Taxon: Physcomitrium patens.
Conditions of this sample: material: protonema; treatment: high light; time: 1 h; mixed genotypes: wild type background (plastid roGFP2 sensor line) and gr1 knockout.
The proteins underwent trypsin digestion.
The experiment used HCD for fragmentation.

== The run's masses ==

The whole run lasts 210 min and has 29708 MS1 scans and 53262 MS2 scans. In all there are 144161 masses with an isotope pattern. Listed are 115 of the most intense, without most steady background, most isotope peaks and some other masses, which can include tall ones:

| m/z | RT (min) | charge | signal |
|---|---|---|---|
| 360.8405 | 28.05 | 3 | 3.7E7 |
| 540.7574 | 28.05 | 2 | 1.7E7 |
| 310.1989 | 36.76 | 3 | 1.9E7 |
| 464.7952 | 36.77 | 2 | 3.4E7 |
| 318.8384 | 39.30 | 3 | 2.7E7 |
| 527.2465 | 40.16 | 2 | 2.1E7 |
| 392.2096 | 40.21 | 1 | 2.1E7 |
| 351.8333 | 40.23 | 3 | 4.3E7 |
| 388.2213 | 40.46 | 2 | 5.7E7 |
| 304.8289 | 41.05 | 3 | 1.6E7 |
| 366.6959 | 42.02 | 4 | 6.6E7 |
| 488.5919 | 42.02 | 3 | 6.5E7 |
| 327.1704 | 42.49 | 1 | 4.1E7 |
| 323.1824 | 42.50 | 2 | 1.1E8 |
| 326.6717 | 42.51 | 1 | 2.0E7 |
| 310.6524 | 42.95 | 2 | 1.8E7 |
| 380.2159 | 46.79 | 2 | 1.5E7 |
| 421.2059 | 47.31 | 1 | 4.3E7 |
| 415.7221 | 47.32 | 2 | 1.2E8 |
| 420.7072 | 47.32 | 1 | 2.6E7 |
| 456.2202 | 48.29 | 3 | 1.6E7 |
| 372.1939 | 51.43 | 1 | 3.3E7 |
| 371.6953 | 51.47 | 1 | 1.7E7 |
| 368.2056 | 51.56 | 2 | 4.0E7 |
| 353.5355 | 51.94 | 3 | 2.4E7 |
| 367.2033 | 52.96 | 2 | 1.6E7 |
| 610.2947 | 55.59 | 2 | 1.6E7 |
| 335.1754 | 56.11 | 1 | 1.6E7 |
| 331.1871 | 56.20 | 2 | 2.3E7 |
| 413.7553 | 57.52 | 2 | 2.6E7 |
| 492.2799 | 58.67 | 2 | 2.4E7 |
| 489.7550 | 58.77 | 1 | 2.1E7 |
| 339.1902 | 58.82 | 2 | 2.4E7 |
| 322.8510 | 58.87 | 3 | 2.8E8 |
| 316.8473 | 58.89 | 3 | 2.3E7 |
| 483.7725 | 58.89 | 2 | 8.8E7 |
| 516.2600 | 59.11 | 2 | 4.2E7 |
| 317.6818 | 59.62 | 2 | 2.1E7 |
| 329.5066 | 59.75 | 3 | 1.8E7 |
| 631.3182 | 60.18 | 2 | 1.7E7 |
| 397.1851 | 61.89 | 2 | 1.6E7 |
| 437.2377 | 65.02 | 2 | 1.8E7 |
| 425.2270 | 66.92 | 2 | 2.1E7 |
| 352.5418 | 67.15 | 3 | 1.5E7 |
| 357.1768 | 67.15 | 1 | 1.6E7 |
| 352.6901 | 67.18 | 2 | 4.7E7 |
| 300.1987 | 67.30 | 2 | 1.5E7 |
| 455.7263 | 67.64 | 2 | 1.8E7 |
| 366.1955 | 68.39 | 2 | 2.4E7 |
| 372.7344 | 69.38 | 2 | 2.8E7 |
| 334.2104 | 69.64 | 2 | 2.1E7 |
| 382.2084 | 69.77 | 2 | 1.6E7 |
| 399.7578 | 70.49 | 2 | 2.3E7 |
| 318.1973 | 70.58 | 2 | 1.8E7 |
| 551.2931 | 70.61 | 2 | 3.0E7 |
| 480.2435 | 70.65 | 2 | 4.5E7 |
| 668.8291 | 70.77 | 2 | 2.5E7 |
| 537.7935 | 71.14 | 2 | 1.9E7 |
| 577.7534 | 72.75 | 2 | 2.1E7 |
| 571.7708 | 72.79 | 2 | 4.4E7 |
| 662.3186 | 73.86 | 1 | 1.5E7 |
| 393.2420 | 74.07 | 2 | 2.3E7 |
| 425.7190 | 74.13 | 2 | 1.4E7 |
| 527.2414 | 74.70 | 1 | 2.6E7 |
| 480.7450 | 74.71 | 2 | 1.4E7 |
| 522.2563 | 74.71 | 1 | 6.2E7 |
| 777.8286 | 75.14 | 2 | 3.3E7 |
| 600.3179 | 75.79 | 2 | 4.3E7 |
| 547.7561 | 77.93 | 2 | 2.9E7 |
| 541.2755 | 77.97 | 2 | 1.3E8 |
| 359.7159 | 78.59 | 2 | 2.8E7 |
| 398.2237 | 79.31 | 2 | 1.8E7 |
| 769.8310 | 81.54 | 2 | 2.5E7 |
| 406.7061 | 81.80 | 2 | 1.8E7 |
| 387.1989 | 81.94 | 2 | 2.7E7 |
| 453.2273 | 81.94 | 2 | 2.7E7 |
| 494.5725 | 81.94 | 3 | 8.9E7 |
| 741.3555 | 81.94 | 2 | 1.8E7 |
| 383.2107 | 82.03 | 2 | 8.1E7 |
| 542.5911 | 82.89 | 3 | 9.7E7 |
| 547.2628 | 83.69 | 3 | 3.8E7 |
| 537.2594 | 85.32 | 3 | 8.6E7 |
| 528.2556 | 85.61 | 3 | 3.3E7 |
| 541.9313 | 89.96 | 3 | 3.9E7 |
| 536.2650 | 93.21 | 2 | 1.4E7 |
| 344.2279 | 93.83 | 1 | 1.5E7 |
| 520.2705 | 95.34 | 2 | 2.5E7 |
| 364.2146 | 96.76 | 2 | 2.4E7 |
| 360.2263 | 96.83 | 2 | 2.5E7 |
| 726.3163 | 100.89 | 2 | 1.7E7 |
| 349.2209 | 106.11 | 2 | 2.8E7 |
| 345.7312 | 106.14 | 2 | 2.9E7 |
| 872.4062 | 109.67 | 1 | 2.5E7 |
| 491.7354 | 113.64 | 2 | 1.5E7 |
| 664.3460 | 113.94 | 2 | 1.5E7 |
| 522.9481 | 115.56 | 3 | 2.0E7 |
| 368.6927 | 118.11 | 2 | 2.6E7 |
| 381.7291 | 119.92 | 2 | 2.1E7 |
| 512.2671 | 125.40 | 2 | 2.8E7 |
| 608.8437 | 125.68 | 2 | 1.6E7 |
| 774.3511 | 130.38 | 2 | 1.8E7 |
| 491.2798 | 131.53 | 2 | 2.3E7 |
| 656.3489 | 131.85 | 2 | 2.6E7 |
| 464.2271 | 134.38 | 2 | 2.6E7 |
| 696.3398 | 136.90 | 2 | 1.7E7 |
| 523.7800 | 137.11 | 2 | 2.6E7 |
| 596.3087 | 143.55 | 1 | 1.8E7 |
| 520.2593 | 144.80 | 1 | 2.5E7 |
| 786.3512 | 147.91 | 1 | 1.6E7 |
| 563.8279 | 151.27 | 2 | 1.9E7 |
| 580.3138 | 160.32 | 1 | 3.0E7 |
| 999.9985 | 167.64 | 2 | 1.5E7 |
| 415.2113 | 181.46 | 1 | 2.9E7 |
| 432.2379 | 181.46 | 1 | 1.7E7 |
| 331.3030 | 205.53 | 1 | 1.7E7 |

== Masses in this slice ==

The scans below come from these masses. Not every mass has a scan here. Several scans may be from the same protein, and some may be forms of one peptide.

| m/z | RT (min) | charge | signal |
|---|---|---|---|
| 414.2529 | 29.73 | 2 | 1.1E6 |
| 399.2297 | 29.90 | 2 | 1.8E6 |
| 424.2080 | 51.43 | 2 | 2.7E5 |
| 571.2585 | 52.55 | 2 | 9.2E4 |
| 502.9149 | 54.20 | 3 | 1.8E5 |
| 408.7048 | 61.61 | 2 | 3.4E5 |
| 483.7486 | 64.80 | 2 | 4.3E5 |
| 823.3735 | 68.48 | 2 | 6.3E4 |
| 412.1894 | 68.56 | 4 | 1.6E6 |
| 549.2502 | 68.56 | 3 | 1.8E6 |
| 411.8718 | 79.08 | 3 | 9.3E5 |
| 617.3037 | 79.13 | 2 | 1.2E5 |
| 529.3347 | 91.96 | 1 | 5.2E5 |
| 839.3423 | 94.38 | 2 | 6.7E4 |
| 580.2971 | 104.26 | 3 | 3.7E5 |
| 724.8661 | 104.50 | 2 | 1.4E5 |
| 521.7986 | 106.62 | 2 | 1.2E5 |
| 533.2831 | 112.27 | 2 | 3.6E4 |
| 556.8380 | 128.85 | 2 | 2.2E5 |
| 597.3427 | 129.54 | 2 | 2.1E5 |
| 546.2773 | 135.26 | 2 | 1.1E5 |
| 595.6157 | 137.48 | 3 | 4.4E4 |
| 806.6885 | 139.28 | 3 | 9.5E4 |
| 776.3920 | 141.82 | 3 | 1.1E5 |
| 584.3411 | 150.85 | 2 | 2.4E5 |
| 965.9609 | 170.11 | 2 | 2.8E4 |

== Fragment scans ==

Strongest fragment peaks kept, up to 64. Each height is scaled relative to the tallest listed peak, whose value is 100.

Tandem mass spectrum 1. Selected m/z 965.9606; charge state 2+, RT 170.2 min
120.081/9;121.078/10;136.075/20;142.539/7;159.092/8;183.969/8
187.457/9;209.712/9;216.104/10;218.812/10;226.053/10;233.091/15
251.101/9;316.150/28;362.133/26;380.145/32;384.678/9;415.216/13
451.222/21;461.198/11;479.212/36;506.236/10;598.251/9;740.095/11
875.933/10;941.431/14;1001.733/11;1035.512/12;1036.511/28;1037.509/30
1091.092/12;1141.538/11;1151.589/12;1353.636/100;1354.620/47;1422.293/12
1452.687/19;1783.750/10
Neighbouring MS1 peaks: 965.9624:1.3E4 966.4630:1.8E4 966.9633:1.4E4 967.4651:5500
Call: YSEVVPDTVIFDDFER (prob. 90%)
Labelled peaks: y3 451.22, y7 941.43, y9 1141.54, y11 1353.64, y12 1452.69, b2 251.10, b3 380.15, b4 479.21, b2-H2O 233.09, b3-H2O 362.13, b4-H2O 461.20, int. SEV 316.15, int. SEVV 415.22, Imm-F 120.08, Imm-Y 136.08

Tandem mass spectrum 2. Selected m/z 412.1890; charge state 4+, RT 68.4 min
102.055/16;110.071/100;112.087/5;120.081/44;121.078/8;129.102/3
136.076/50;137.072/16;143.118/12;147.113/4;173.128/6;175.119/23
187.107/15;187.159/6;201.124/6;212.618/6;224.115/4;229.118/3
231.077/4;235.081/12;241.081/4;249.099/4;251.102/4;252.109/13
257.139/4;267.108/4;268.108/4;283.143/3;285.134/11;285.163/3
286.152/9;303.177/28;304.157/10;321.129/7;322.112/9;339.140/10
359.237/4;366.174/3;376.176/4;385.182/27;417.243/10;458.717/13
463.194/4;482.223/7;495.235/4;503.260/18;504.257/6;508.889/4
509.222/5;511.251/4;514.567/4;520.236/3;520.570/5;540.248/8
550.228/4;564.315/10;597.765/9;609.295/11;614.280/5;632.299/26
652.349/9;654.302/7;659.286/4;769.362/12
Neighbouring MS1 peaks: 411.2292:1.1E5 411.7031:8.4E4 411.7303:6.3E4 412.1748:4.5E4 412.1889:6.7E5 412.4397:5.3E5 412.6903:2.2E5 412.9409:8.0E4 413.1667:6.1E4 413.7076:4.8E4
Call: SNHIDYFHEAEQR (prob. 99%)
Labelled peaks: y1 175.12, y2 303.18, y4 503.26, y5 632.30, y6 769.36, y6^2+ 385.18, y7^2+ 458.72, y8^2+ 540.25, y9^2+ 597.77, y10^2+ 654.30, y11^3+ 482.22, y12^3+ 520.24, b3 339.14, y2-NH3 286.15, y6-H2O^2+ 376.18, b3-H2O 321.13, b3-NH3 322.11, b5-NH3 550.23, int. ID-CO 201.12, int. NH-CO 224.12, int. ID 229.12, int. HE-H2O 249.10, int. NH 252.11, int. FH-CO 257.14, int. HE 267.11, int. FH 285.13, int. HID 366.17, Imm-E 102.06, Imm-H 110.07, Imm-R-NH3 112.09, Imm-F 120.08, Imm-Y 136.08, y12^3+ M+1 520.57

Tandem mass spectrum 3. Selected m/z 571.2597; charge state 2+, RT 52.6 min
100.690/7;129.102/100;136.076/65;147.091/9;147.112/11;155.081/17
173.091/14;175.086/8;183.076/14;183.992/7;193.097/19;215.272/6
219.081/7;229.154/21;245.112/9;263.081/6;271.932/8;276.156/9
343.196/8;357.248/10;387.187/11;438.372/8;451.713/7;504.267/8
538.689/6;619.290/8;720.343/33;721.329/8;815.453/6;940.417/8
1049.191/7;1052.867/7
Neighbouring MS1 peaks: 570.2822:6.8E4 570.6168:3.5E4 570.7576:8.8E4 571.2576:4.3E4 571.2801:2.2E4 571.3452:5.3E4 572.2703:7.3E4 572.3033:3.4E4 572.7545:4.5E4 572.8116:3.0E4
Call: EAGYTDVEEK with an M+1 precursor (prob. 99%)
Labelled peaks: y1 147.11, y2 276.16, y4 504.27, y5 619.29, y6 720.34, y8 940.42, y1-H2O 129.10, y3-H2O 387.19, b2-H2O 183.08, a2 173.09, Imm-Y 136.08

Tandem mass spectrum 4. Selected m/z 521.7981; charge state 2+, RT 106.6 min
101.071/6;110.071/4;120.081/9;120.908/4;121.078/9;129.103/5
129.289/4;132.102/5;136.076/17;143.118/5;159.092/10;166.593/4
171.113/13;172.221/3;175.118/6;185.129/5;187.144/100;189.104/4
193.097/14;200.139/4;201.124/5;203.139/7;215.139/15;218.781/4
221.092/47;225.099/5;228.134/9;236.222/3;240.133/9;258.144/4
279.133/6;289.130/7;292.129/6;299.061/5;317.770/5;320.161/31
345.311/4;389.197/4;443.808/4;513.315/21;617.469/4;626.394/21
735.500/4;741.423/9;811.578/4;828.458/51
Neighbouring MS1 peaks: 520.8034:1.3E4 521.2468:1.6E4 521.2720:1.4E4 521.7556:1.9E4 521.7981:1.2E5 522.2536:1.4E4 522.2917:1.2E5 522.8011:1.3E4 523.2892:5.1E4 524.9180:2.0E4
Call: TISDLPAGIR (prob. 90%)
Labelled peaks: y1 175.12, y5 513.32, y6 626.39, y7 741.42, y8 828.46, b2 215.14, a2 187.14, int. GI-CO 143.12, int. GI 171.11, int. IS 201.12

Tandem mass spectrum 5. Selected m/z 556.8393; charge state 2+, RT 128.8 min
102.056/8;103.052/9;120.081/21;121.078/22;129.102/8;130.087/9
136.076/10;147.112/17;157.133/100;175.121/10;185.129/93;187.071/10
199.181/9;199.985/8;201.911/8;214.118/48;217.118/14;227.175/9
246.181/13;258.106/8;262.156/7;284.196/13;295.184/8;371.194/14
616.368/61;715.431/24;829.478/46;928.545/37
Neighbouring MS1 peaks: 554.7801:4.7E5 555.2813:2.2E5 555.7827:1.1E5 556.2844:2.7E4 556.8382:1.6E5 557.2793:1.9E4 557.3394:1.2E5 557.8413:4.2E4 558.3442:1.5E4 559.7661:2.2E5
Call: ALVNVGAELVK (prob. 99%)
Labelled peaks: y1 147.11, y2 246.18, y6 616.37, y7 715.43, y8 829.48, y9 928.55, b2 185.13, b3 284.20, y1-H2O 129.10, y1-NH3 130.09, a2 157.13, int. VN 214.12, int. GAE 258.11, int. GAEL 371.19, Imm-E 102.06

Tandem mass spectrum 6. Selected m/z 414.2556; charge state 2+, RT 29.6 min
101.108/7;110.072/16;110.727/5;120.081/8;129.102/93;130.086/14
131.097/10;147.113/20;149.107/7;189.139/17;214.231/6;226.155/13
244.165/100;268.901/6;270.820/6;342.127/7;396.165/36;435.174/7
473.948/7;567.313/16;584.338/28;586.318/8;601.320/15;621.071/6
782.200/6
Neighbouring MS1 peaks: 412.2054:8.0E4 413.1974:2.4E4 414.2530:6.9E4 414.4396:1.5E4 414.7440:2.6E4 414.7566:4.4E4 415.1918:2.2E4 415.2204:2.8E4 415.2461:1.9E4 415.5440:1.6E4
Call: KLLNDPK (prob. 95%)
Labelled peaks: y1 147.11, y2 244.17, y5 586.32, b5 584.34, y1-H2O 129.10, y1-NH3 130.09, b4-H2O^2+ 226.16, b5-NH3 567.31, a1 101.11

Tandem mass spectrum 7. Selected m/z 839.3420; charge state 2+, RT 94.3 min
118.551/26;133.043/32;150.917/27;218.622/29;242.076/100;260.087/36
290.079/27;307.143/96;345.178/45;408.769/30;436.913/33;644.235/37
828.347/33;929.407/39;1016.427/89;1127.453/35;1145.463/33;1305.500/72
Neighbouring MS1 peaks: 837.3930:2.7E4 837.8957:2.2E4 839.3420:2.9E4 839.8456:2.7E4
Call: DSGLC[Carbamidomethyl]ESTDSYGVC[Carbamidomethyl]K (prob. 99%)
Labelled peaks: y2 307.14, y7 828.35, y8 929.41, y9 1016.43, y10 1145.46, y11 1305.50, b3 260.09, y10-H2O 1127.45, b3-H2O 242.08, b6-H2O 644.24, int. C[Carbamidomethyl]E 290.08, Imm-C(cam) 133.04

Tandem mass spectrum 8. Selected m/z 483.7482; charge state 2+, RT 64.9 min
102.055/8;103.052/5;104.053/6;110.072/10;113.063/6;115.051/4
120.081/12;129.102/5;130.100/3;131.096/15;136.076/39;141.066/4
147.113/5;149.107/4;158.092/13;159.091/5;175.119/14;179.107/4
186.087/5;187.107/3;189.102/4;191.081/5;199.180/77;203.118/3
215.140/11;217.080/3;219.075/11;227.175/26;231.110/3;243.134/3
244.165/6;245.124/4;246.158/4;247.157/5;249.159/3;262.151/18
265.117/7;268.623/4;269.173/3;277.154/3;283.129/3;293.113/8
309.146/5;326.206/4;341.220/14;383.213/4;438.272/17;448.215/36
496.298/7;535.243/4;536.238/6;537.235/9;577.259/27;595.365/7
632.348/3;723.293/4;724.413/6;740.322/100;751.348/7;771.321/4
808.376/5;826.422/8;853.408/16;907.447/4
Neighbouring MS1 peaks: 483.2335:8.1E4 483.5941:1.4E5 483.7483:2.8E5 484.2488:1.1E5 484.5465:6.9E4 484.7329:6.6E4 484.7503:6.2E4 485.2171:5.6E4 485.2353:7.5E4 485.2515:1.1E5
Call: LLYEGESR (prob. 99%)
Labelled peaks: y1 175.12, y2 262.15, y4 448.22, y5 577.26, y6 740.32, y7 853.41, b2 227.18, y1-NH3 158.09, y2-NH3 245.12, y6-NH3 723.29, a2 199.18, int. ES 217.08, int. LY-CO 249.16, int. YE-CO 265.12, int. LY 277.15, int. YE 293.11, Imm-E 102.06, Imm-Y 136.08

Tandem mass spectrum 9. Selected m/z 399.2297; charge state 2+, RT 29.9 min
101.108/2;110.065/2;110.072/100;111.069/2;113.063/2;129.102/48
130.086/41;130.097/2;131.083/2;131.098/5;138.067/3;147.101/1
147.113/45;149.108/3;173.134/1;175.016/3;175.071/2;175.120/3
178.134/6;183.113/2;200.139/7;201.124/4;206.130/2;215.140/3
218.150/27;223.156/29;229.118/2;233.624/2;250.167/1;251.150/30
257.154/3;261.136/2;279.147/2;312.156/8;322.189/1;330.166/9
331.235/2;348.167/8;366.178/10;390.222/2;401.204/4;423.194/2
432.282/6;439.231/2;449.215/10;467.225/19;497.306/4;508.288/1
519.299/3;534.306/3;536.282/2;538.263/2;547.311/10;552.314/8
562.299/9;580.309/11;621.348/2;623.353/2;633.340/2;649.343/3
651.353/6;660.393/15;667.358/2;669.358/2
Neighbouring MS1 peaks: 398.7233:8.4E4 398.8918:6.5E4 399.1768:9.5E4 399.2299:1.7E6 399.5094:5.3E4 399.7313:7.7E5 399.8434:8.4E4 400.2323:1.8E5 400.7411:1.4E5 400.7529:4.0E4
Call: HLDTLAK (prob. 99%)
Labelled peaks: y1 147.11, y2 218.15, y3 331.24, y4 432.28, y5 547.31, y6 660.39, b2 251.15, b3 366.18, b4 467.23, b5 580.31, b6 651.35, y1-H2O 129.10, y1-NH3 130.09, y2-H2O 200.14, y2-NH3 201.12, y6-NH3^2+ 322.19, b3-H2O 348.17, b4-H2O 449.22, b5-H2O 562.30, b6-H2O 633.34, a2 223.16, a4 439.23, a5 552.31, a6 623.35, p-H2O^2+ 390.22, int. TL 215.14, int. LD 229.12, int. LDT-H2O 312.16, int. LDT 330.17, int. DTLA 401.20, Imm-K 101.11, Imm-H 110.07

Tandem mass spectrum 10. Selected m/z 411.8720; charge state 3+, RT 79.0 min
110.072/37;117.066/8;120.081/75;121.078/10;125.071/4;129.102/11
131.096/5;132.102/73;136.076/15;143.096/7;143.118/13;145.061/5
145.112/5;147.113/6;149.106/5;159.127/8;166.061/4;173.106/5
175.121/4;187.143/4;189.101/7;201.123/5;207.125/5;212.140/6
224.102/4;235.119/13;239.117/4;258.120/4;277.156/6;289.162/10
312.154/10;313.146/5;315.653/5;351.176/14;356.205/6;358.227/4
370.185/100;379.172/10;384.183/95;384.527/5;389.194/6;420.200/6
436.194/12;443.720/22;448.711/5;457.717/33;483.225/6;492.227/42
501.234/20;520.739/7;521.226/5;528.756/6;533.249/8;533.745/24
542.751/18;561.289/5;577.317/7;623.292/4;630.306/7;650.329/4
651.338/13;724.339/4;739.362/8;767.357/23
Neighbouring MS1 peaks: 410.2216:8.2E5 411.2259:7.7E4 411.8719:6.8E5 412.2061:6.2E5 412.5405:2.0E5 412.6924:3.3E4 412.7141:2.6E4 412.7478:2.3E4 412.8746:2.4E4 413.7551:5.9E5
Call: SGPHGPPHFSTL (prob. 99%)
Labelled peaks: y1 132.10, b2 145.06, b4 379.17, b5 436.19, b6 533.25, b7^2+ 315.65, b8 767.36, b8^2+ 384.18, b9^2+ 457.72, b10^2+ 501.23, b3-H2O 224.10, b6-H2O^2+ 258.12, b9-H2O^2+ 448.71, b10-H2O^2+ 492.23, b11-H2O^2+ 542.75, a2 117.07, a4 351.18, a8 739.36, int. PH-CO 207.13, int. PH 235.12, int. PHGP 389.19, Imm-H 110.07, Imm-F 120.08

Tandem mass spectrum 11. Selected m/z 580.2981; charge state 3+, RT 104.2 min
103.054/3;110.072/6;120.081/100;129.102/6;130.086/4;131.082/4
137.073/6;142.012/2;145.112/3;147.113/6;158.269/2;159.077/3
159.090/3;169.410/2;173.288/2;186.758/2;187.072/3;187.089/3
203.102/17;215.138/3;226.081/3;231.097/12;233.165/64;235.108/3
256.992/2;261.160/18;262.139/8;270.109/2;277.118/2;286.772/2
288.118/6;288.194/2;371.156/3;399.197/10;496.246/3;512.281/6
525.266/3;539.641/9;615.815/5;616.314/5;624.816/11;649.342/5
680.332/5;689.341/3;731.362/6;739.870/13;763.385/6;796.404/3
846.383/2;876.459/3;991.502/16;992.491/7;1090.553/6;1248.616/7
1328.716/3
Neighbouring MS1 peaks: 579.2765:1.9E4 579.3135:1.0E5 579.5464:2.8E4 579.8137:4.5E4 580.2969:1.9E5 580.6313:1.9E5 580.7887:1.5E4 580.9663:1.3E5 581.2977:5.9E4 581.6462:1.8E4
Call: FLTEGTVDINHLHDK (prob. 99%)
Labelled peaks: y1 147.11, y2 262.14, y3 399.20, y4 512.28, y5 649.34, y6 763.39, y7 876.46, y8 991.50, y8^2+ 496.25, y11 1248.62, y11^2+ 624.82, y12^2+ 689.34, y13^2+ 739.87, y14^2+ 796.40, b2 261.16, b10 1090.55, y1-H2O 129.10, y1-NH3 130.09, y11-H2O^2+ 615.82, y11-NH3^2+ 616.31, y12-H2O^2+ 680.33, y13-NH3^2+ 731.36, a2 233.17, int. GT-CO 131.08, int. GT 159.08, int. EG 187.07, int. TE-CO 203.10, int. LT 215.14, int. TE 231.10, int. TEG-H2O 270.11, int. TEG 288.12, Imm-H 110.07, Imm-F 120.08

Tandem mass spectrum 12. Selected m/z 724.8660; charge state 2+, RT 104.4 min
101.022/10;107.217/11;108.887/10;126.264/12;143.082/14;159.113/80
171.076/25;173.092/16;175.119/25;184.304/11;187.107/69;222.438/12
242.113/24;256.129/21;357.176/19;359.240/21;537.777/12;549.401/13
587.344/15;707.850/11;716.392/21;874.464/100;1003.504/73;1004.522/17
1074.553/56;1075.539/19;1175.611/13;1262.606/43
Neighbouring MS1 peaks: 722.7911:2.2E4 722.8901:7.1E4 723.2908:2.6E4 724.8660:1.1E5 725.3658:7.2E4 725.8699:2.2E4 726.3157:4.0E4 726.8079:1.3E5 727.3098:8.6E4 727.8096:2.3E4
Call: SVSTAEGTELDAIR (prob. 99%)
Labelled peaks: y1 175.12, y3 359.24, y5 587.34, y6 716.39, y8 874.46, y9 1003.50, y10 1074.55, y10^2+ 537.78, y11 1175.61, y12 1262.61, b2 187.11, b3-H2O 256.13, b4-H2O 357.18, a2 159.11, int. TA 173.09

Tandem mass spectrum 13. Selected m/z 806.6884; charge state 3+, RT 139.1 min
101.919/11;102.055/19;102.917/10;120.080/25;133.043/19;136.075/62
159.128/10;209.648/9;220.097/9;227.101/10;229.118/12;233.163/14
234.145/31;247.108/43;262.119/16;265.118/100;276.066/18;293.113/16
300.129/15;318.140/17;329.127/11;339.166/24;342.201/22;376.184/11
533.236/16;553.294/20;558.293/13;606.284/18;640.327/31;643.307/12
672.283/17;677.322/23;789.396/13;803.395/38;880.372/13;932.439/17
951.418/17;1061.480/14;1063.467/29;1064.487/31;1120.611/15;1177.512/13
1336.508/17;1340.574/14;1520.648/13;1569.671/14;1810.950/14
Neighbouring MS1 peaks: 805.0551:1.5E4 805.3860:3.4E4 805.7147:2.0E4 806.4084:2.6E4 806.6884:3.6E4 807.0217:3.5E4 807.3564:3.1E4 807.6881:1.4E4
Call: EYPELHEAIC[Carbamidomethyl]DEEYSTAFSK (prob. 90%)
Labelled peaks: y2 234.15, y5 553.29, y6 640.33, y7 803.40, y8 932.44, y9 1061.48, y13 1520.65, y18^2+ 1063.47, b2 293.11, b7-H2O 880.37, b8-H2O 951.42, b9-H2O 1064.49, a1 102.06, a2 265.12, int. PE 227.10, int. C[Carbamidomethyl]D 276.07, int. PELHE 606.28, int. PELHEA 677.32, Imm-F 120.08, Imm-C(cam) 133.04, Imm-Y 136.08

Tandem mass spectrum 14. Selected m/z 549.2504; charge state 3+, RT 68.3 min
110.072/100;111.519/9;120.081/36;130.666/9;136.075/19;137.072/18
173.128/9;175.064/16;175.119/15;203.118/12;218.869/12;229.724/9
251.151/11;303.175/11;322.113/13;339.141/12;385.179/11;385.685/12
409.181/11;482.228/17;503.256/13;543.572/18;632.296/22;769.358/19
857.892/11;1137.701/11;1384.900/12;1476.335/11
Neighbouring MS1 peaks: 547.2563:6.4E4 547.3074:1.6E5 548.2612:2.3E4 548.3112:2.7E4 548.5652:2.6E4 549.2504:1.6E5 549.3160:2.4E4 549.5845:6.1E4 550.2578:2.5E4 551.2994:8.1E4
The same neutral mass as scan 2, at another charge and at about the same time. Recurring here: that scan's b3, y1, y2, y4, y5, y6, y6^2+ and y11^3+.
Call: SNHIDYFHEAEQR (prob. 99%)
Labelled peaks: y1 175.12, y2 303.18, y4 503.26, y5 632.30, y6 769.36, y6^2+ 385.18, y11^3+ 482.23, b3 339.14, b3-NH3 322.11, p-NH3^3+ 543.57, int. HI 251.15, Imm-H 110.07, Imm-F 120.08, Imm-Y 136.08

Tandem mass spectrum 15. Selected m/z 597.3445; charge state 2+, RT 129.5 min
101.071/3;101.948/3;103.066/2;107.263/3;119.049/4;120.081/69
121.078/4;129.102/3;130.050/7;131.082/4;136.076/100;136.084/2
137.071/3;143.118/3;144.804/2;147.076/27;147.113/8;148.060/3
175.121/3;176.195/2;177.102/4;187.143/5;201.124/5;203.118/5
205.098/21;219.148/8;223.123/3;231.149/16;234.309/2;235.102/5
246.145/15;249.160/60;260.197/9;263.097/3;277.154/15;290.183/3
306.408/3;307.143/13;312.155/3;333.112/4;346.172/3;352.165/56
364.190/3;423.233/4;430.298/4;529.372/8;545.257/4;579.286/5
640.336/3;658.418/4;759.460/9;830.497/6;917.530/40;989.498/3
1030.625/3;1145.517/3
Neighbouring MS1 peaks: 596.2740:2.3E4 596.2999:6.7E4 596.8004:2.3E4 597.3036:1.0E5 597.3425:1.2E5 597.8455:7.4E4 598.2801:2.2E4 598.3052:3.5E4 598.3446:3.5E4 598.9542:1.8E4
Call: YLSATEVGILK (prob. 99%)
Labelled peaks: y1 147.11, y2 260.20, y4 430.30, y5 529.37, y6 658.42, y7 759.46, y8 830.50, y9 917.53, y10 1030.63, b2 277.15, b3 364.19, y1-H2O 129.10, b3-H2O 346.17, a2 249.16, int. LS 201.12, Imm-Y 136.08

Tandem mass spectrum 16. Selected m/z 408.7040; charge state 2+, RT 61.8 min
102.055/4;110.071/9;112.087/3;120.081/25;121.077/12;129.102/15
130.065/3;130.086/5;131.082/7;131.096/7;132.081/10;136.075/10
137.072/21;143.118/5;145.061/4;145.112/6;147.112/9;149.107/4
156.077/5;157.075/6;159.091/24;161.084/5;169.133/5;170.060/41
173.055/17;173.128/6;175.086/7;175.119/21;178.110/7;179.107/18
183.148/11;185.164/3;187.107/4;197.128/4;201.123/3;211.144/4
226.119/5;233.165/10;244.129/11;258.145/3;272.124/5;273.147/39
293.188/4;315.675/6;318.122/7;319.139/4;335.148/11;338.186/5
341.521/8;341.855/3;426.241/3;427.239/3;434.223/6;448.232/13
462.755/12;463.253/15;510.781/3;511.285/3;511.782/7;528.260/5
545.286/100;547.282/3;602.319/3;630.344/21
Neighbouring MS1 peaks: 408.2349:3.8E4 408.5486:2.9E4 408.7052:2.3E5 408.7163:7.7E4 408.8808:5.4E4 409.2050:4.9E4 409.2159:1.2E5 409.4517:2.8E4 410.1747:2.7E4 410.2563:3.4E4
Call: DGVPIC[Carbamidomethyl]R (prob. 98%)
Labelled peaks: y1 175.12, y2 335.15, y3 448.23, y4 545.29, y4^2+ 273.15, b2 173.06, b3 272.12, y2-NH3 318.12, y4-NH3 528.26, a2 145.06, a3 244.13, Imm-R-NH3 112.09

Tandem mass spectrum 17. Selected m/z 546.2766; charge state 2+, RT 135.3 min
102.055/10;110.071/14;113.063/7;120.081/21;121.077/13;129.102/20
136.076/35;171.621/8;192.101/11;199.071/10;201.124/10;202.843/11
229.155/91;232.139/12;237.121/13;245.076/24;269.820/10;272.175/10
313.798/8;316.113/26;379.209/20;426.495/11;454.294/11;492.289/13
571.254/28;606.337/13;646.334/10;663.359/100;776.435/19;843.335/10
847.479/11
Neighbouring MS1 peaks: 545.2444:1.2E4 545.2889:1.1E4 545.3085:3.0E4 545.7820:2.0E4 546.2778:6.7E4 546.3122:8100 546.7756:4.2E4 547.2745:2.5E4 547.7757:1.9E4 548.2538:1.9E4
Call: EDAIGNIFGR (prob. 99%)
Labelled peaks: y2 232.14, y3 379.21, y4 492.29, y5 606.34, y6 663.36, y7 776.44, y8 847.48, b2 245.08, b3 316.11, y6-NH3 646.33, a1 102.06, Imm-F 120.08

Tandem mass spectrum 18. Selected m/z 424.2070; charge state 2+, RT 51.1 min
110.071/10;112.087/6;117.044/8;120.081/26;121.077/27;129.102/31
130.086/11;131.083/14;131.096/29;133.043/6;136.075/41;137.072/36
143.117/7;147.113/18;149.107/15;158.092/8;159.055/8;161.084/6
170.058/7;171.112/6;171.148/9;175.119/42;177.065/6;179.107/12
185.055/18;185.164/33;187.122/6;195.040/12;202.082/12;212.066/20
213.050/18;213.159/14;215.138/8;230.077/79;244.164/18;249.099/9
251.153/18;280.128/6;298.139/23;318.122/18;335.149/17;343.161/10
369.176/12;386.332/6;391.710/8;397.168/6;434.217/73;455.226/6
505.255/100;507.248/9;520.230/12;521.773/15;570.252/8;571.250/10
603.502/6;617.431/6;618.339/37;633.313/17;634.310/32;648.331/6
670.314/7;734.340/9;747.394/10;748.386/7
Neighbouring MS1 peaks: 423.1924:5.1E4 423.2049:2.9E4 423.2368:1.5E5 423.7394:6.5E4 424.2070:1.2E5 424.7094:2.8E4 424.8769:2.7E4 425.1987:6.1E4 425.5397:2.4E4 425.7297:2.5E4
Call: DNLAVC[Carbamidomethyl]R (prob. 90%)
Labelled peaks: y1 175.12, y2 335.15, y3 434.22, y4 505.26, y5 618.34, b2 230.08, b3 343.16, y1-NH3 158.09, y2-NH3 318.12, b2-H2O 212.07, b2-NH3 213.05, b4-NH3 397.17, a2 202.08, Imm-R-NH3 112.09, Imm-C(cam) 133.04

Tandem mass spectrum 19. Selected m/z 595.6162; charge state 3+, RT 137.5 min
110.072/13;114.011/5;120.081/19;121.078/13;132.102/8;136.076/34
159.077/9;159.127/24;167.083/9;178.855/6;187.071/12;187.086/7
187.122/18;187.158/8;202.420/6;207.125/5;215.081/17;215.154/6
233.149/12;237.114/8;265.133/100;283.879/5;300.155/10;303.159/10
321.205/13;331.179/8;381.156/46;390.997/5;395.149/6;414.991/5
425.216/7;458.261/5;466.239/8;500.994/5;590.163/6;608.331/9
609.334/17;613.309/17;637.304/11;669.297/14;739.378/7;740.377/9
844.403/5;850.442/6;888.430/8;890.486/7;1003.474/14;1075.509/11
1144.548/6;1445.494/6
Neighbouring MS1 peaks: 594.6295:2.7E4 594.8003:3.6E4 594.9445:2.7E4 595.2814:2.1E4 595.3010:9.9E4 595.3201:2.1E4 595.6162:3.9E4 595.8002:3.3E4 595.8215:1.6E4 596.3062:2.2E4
Call: unknown

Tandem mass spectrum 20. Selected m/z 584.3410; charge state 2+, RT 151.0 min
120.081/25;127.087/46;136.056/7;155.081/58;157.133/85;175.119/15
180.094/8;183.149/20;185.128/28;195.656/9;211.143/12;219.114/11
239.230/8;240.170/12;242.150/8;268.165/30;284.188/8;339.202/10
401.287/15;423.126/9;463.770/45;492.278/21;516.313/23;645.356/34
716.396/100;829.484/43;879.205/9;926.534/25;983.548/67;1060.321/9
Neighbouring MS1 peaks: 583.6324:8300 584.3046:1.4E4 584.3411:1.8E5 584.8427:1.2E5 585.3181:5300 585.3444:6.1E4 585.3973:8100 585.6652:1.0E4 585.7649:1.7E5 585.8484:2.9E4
Call: ALGPLAEDLLR (prob. 99%)
Labelled peaks: y1 175.12, y3 401.29, y4 516.31, y5 645.36, y6 716.40, y7 829.48, y8 926.53, y8^2+ 463.77, y9 983.55, y9^2+ 492.28, b2 185.13, b3 242.15, b4 339.20, a2 157.13, int. GP-CO 127.09, int. GP 155.08, int. PL-CO 183.15, int. PL 211.14, int. LGP 268.17

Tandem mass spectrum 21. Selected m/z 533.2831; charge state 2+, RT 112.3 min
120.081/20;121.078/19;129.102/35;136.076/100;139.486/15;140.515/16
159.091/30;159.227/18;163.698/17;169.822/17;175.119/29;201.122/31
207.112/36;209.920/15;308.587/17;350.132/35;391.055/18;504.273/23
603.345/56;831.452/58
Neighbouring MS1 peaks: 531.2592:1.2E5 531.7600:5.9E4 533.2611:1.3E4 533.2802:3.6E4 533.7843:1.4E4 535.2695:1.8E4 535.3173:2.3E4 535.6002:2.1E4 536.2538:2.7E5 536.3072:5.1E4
Call: YADIVTLDR (prob. 99%)
Labelled peaks: y1 175.12, y4 504.27, y5 603.35, y7 831.45, b3 350.13, a2 207.11, int. VT 201.12, Imm-Y 136.08

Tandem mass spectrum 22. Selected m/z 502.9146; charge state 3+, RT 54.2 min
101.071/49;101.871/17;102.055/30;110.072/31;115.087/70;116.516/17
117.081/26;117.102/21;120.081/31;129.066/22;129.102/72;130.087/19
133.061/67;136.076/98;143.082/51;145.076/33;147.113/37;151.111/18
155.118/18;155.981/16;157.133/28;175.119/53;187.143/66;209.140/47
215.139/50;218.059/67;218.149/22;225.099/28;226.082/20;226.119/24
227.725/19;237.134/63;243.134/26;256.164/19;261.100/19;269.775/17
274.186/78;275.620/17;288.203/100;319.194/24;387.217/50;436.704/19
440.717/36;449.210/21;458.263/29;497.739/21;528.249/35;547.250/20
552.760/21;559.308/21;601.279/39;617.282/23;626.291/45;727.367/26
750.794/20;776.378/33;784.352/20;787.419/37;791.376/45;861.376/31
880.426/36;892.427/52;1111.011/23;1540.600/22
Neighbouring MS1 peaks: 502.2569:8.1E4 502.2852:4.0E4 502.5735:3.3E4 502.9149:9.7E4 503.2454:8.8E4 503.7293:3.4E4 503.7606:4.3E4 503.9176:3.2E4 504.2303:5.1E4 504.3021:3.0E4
Call: AAIEQNPQDHDLR (prob. 99%)
Labelled peaks: y1 175.12, y2 288.20, y7 880.43, y7^2+ 440.72, y8^2+ 497.74, y10^2+ 626.29, b2 143.08, b3 256.16, b10^2+ 552.76, y10-H2O^2+ 617.28, a2 115.09, Imm-Q 101.07, Imm-E 102.06, Imm-H 110.07

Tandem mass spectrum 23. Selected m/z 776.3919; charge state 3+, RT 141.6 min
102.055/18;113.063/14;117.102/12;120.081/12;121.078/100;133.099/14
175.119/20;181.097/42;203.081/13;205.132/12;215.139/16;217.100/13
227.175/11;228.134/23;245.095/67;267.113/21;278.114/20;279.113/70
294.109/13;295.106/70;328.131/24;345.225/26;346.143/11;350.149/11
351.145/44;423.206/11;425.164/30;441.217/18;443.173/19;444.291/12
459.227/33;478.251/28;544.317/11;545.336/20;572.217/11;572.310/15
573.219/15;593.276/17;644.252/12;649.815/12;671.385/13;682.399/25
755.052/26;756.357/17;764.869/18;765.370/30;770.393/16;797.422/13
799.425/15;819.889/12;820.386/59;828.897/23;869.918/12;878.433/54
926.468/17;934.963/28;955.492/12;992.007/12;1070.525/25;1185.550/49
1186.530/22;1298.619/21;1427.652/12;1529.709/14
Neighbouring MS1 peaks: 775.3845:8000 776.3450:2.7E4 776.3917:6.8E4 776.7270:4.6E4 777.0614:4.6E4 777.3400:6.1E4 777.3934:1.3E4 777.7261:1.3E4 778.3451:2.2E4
Call: M[Oxidation]PTLIVQTEIDDSADHTVGLR (prob. 99%)
Labelled peaks: y1 175.12, y3 345.23, y4 444.29, y5 545.34, y6 682.40, y7 797.42, y9 955.49, y9^2+ 478.25, y10 1070.53, y11 1185.55, y11^2+ 593.28, y12 1298.62, y12^2+ 649.82, y13 1427.65, y14^2+ 764.87, y15^2+ 828.90, y16^2+ 878.43, y17^2+ 934.96, b2 245.10, b3 346.14, b4 459.23, b5 572.31, b6 671.39, b7 799.43, y14-NH3^2+ 756.36, y15-H2O^2+ 819.89, y15-NH3^2+ 820.39, y16-NH3^2+ 869.92, y17-NH3^2+ 926.47, b2-CH4SO 181.10, b3-H2O 328.13, b4-H2O 441.22, a2 217.10, a5 544.32, p-CH4SO^3+ 755.05, p-H2O^3+ 770.39, int. TL 215.14, int. LI 227.18, int. VQ 228.13, Imm-E 102.06, y14^2+ M+1 765.37

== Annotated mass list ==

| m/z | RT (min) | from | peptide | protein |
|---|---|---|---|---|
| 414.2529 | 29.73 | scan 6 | KLLNDPK | Serine aminopeptidase S33 domain-containing protein (A9U2A2) |
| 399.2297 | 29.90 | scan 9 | HLDTLAK | Serine aminopeptidase S33 domain-containing protein (A9U2A2) |
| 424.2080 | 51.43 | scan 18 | DNLAVC[Carbamidomethyl]R | glycerophosphodiester phosphodiesterase (A0A2K1L3B1) |
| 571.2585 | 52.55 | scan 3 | EAGYTDVEEK with an M+1 precursor | Peptidase M20 dimerisation domain-containing protein (A9RUJ0) |
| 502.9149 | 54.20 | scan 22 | AAIEQNPQDHDLR | J domain-containing protein (A0A2K1L0V2) |
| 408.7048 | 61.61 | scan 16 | DGVPIC[Carbamidomethyl]R | glycerophosphodiester phosphodiesterase (A0A2K1L3B1) |
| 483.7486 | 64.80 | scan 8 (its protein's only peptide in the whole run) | LLYEGESR | NADH dehydrogenase [ubiquinone] 1 beta subcomplex subunit 9 (A0A2K1KGA9) (rests on one peptide) |
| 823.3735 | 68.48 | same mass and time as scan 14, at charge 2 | SNHIDYFHEAEQR | Serine aminopeptidase S33 domain-containing protein (A9U2A2) |
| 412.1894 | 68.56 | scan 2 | SNHIDYFHEAEQR | Serine aminopeptidase S33 domain-containing protein (A9U2A2) |
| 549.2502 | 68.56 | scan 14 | SNHIDYFHEAEQR | Serine aminopeptidase S33 domain-containing protein (A9U2A2) |
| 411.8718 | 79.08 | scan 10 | SGPHGPPHFSTL | Serine aminopeptidase S33 domain-containing protein (A9U2A2) |
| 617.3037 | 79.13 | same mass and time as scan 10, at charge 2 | SGPHGPPHFSTL | Serine aminopeptidase S33 domain-containing protein (A9U2A2) |
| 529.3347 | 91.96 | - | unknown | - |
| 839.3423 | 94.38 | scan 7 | DSGLC[Carbamidomethyl]ESTDSYGVC[Carbamidomethyl]K | Peptidase M20 dimerisation domain-containing protein (A9RUJ0) |
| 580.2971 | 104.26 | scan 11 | FLTEGTVDINHLHDK | Serine aminopeptidase S33 domain-containing protein (A9U2A2) |
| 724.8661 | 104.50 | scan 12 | SVSTAEGTELDAIR | transaldolase (A9TQS8) |
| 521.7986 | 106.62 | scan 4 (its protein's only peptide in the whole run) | TISDLPAGIR | Uncharacterized protein (A0A2K1KDS2) (rests on one peptide) |
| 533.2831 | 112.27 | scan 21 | YADIVTLDR | glycerophosphodiester phosphodiesterase (A0A2K1L3B1) |
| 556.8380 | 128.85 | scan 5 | ALVNVGAELVK | transaldolase (A9TQS8) |
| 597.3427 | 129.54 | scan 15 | YLSATEVGILK | glycerophosphodiester phosphodiesterase (A0A2K1L3B1) |
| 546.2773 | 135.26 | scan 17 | EDAIGNIFGR | Peptidase M20 dimerisation domain-containing protein (A9RUJ0) |
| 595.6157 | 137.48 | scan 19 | unknown | - |
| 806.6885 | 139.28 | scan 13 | EYPELHEAIC[Carbamidomethyl]DEEYSTAFSK | Serine aminopeptidase S33 domain-containing protein (A9U2A2) |
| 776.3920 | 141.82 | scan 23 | M[Oxidation]PTLIVQTEIDDSADHTVGLR | Serine aminopeptidase S33 domain-containing protein (A9U2A2) |
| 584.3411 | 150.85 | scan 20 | ALGPLAEDLLR | transaldolase (A9TQS8) |
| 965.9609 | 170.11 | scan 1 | YSEVVPDTVIFDDFER | transaldolase (A9TQS8) |

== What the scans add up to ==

- Scans 1, 5, 12 and 20: 4 peptides of transaldolase (LOC112292756, A9TQS8). These scans cover residues 67-80, 82-97, 150-160 and 372-382 of its 408 residues.
- Scans 2, 6, 9, 10, 11, 13, 14 and 23: 7 peptides of Serine aminopeptidase S33 domain-containing protein (LOC112296038, A9U2A2). These scans cover residues 188-194, 223-242, 246-258, 352-379, 388-399 and 435-449 of its 469 residues.
- Scans 3, 7 and 17: 3 peptides of Peptidase M20 dimerisation domain-containing protein (LOC112286677, A9RUJ0). These scans cover residues 26-40, 101-110 and 213-222 of its 462 residues.
- Scans 15, 16, 18 and 21: 4 peptides of glycerophosphodiester phosphodiesterase (LOC112274734, A0A2K1L3B1). These scans cover residues 81-87, 207-217, 419-425 and 596-604 of its 779 residues.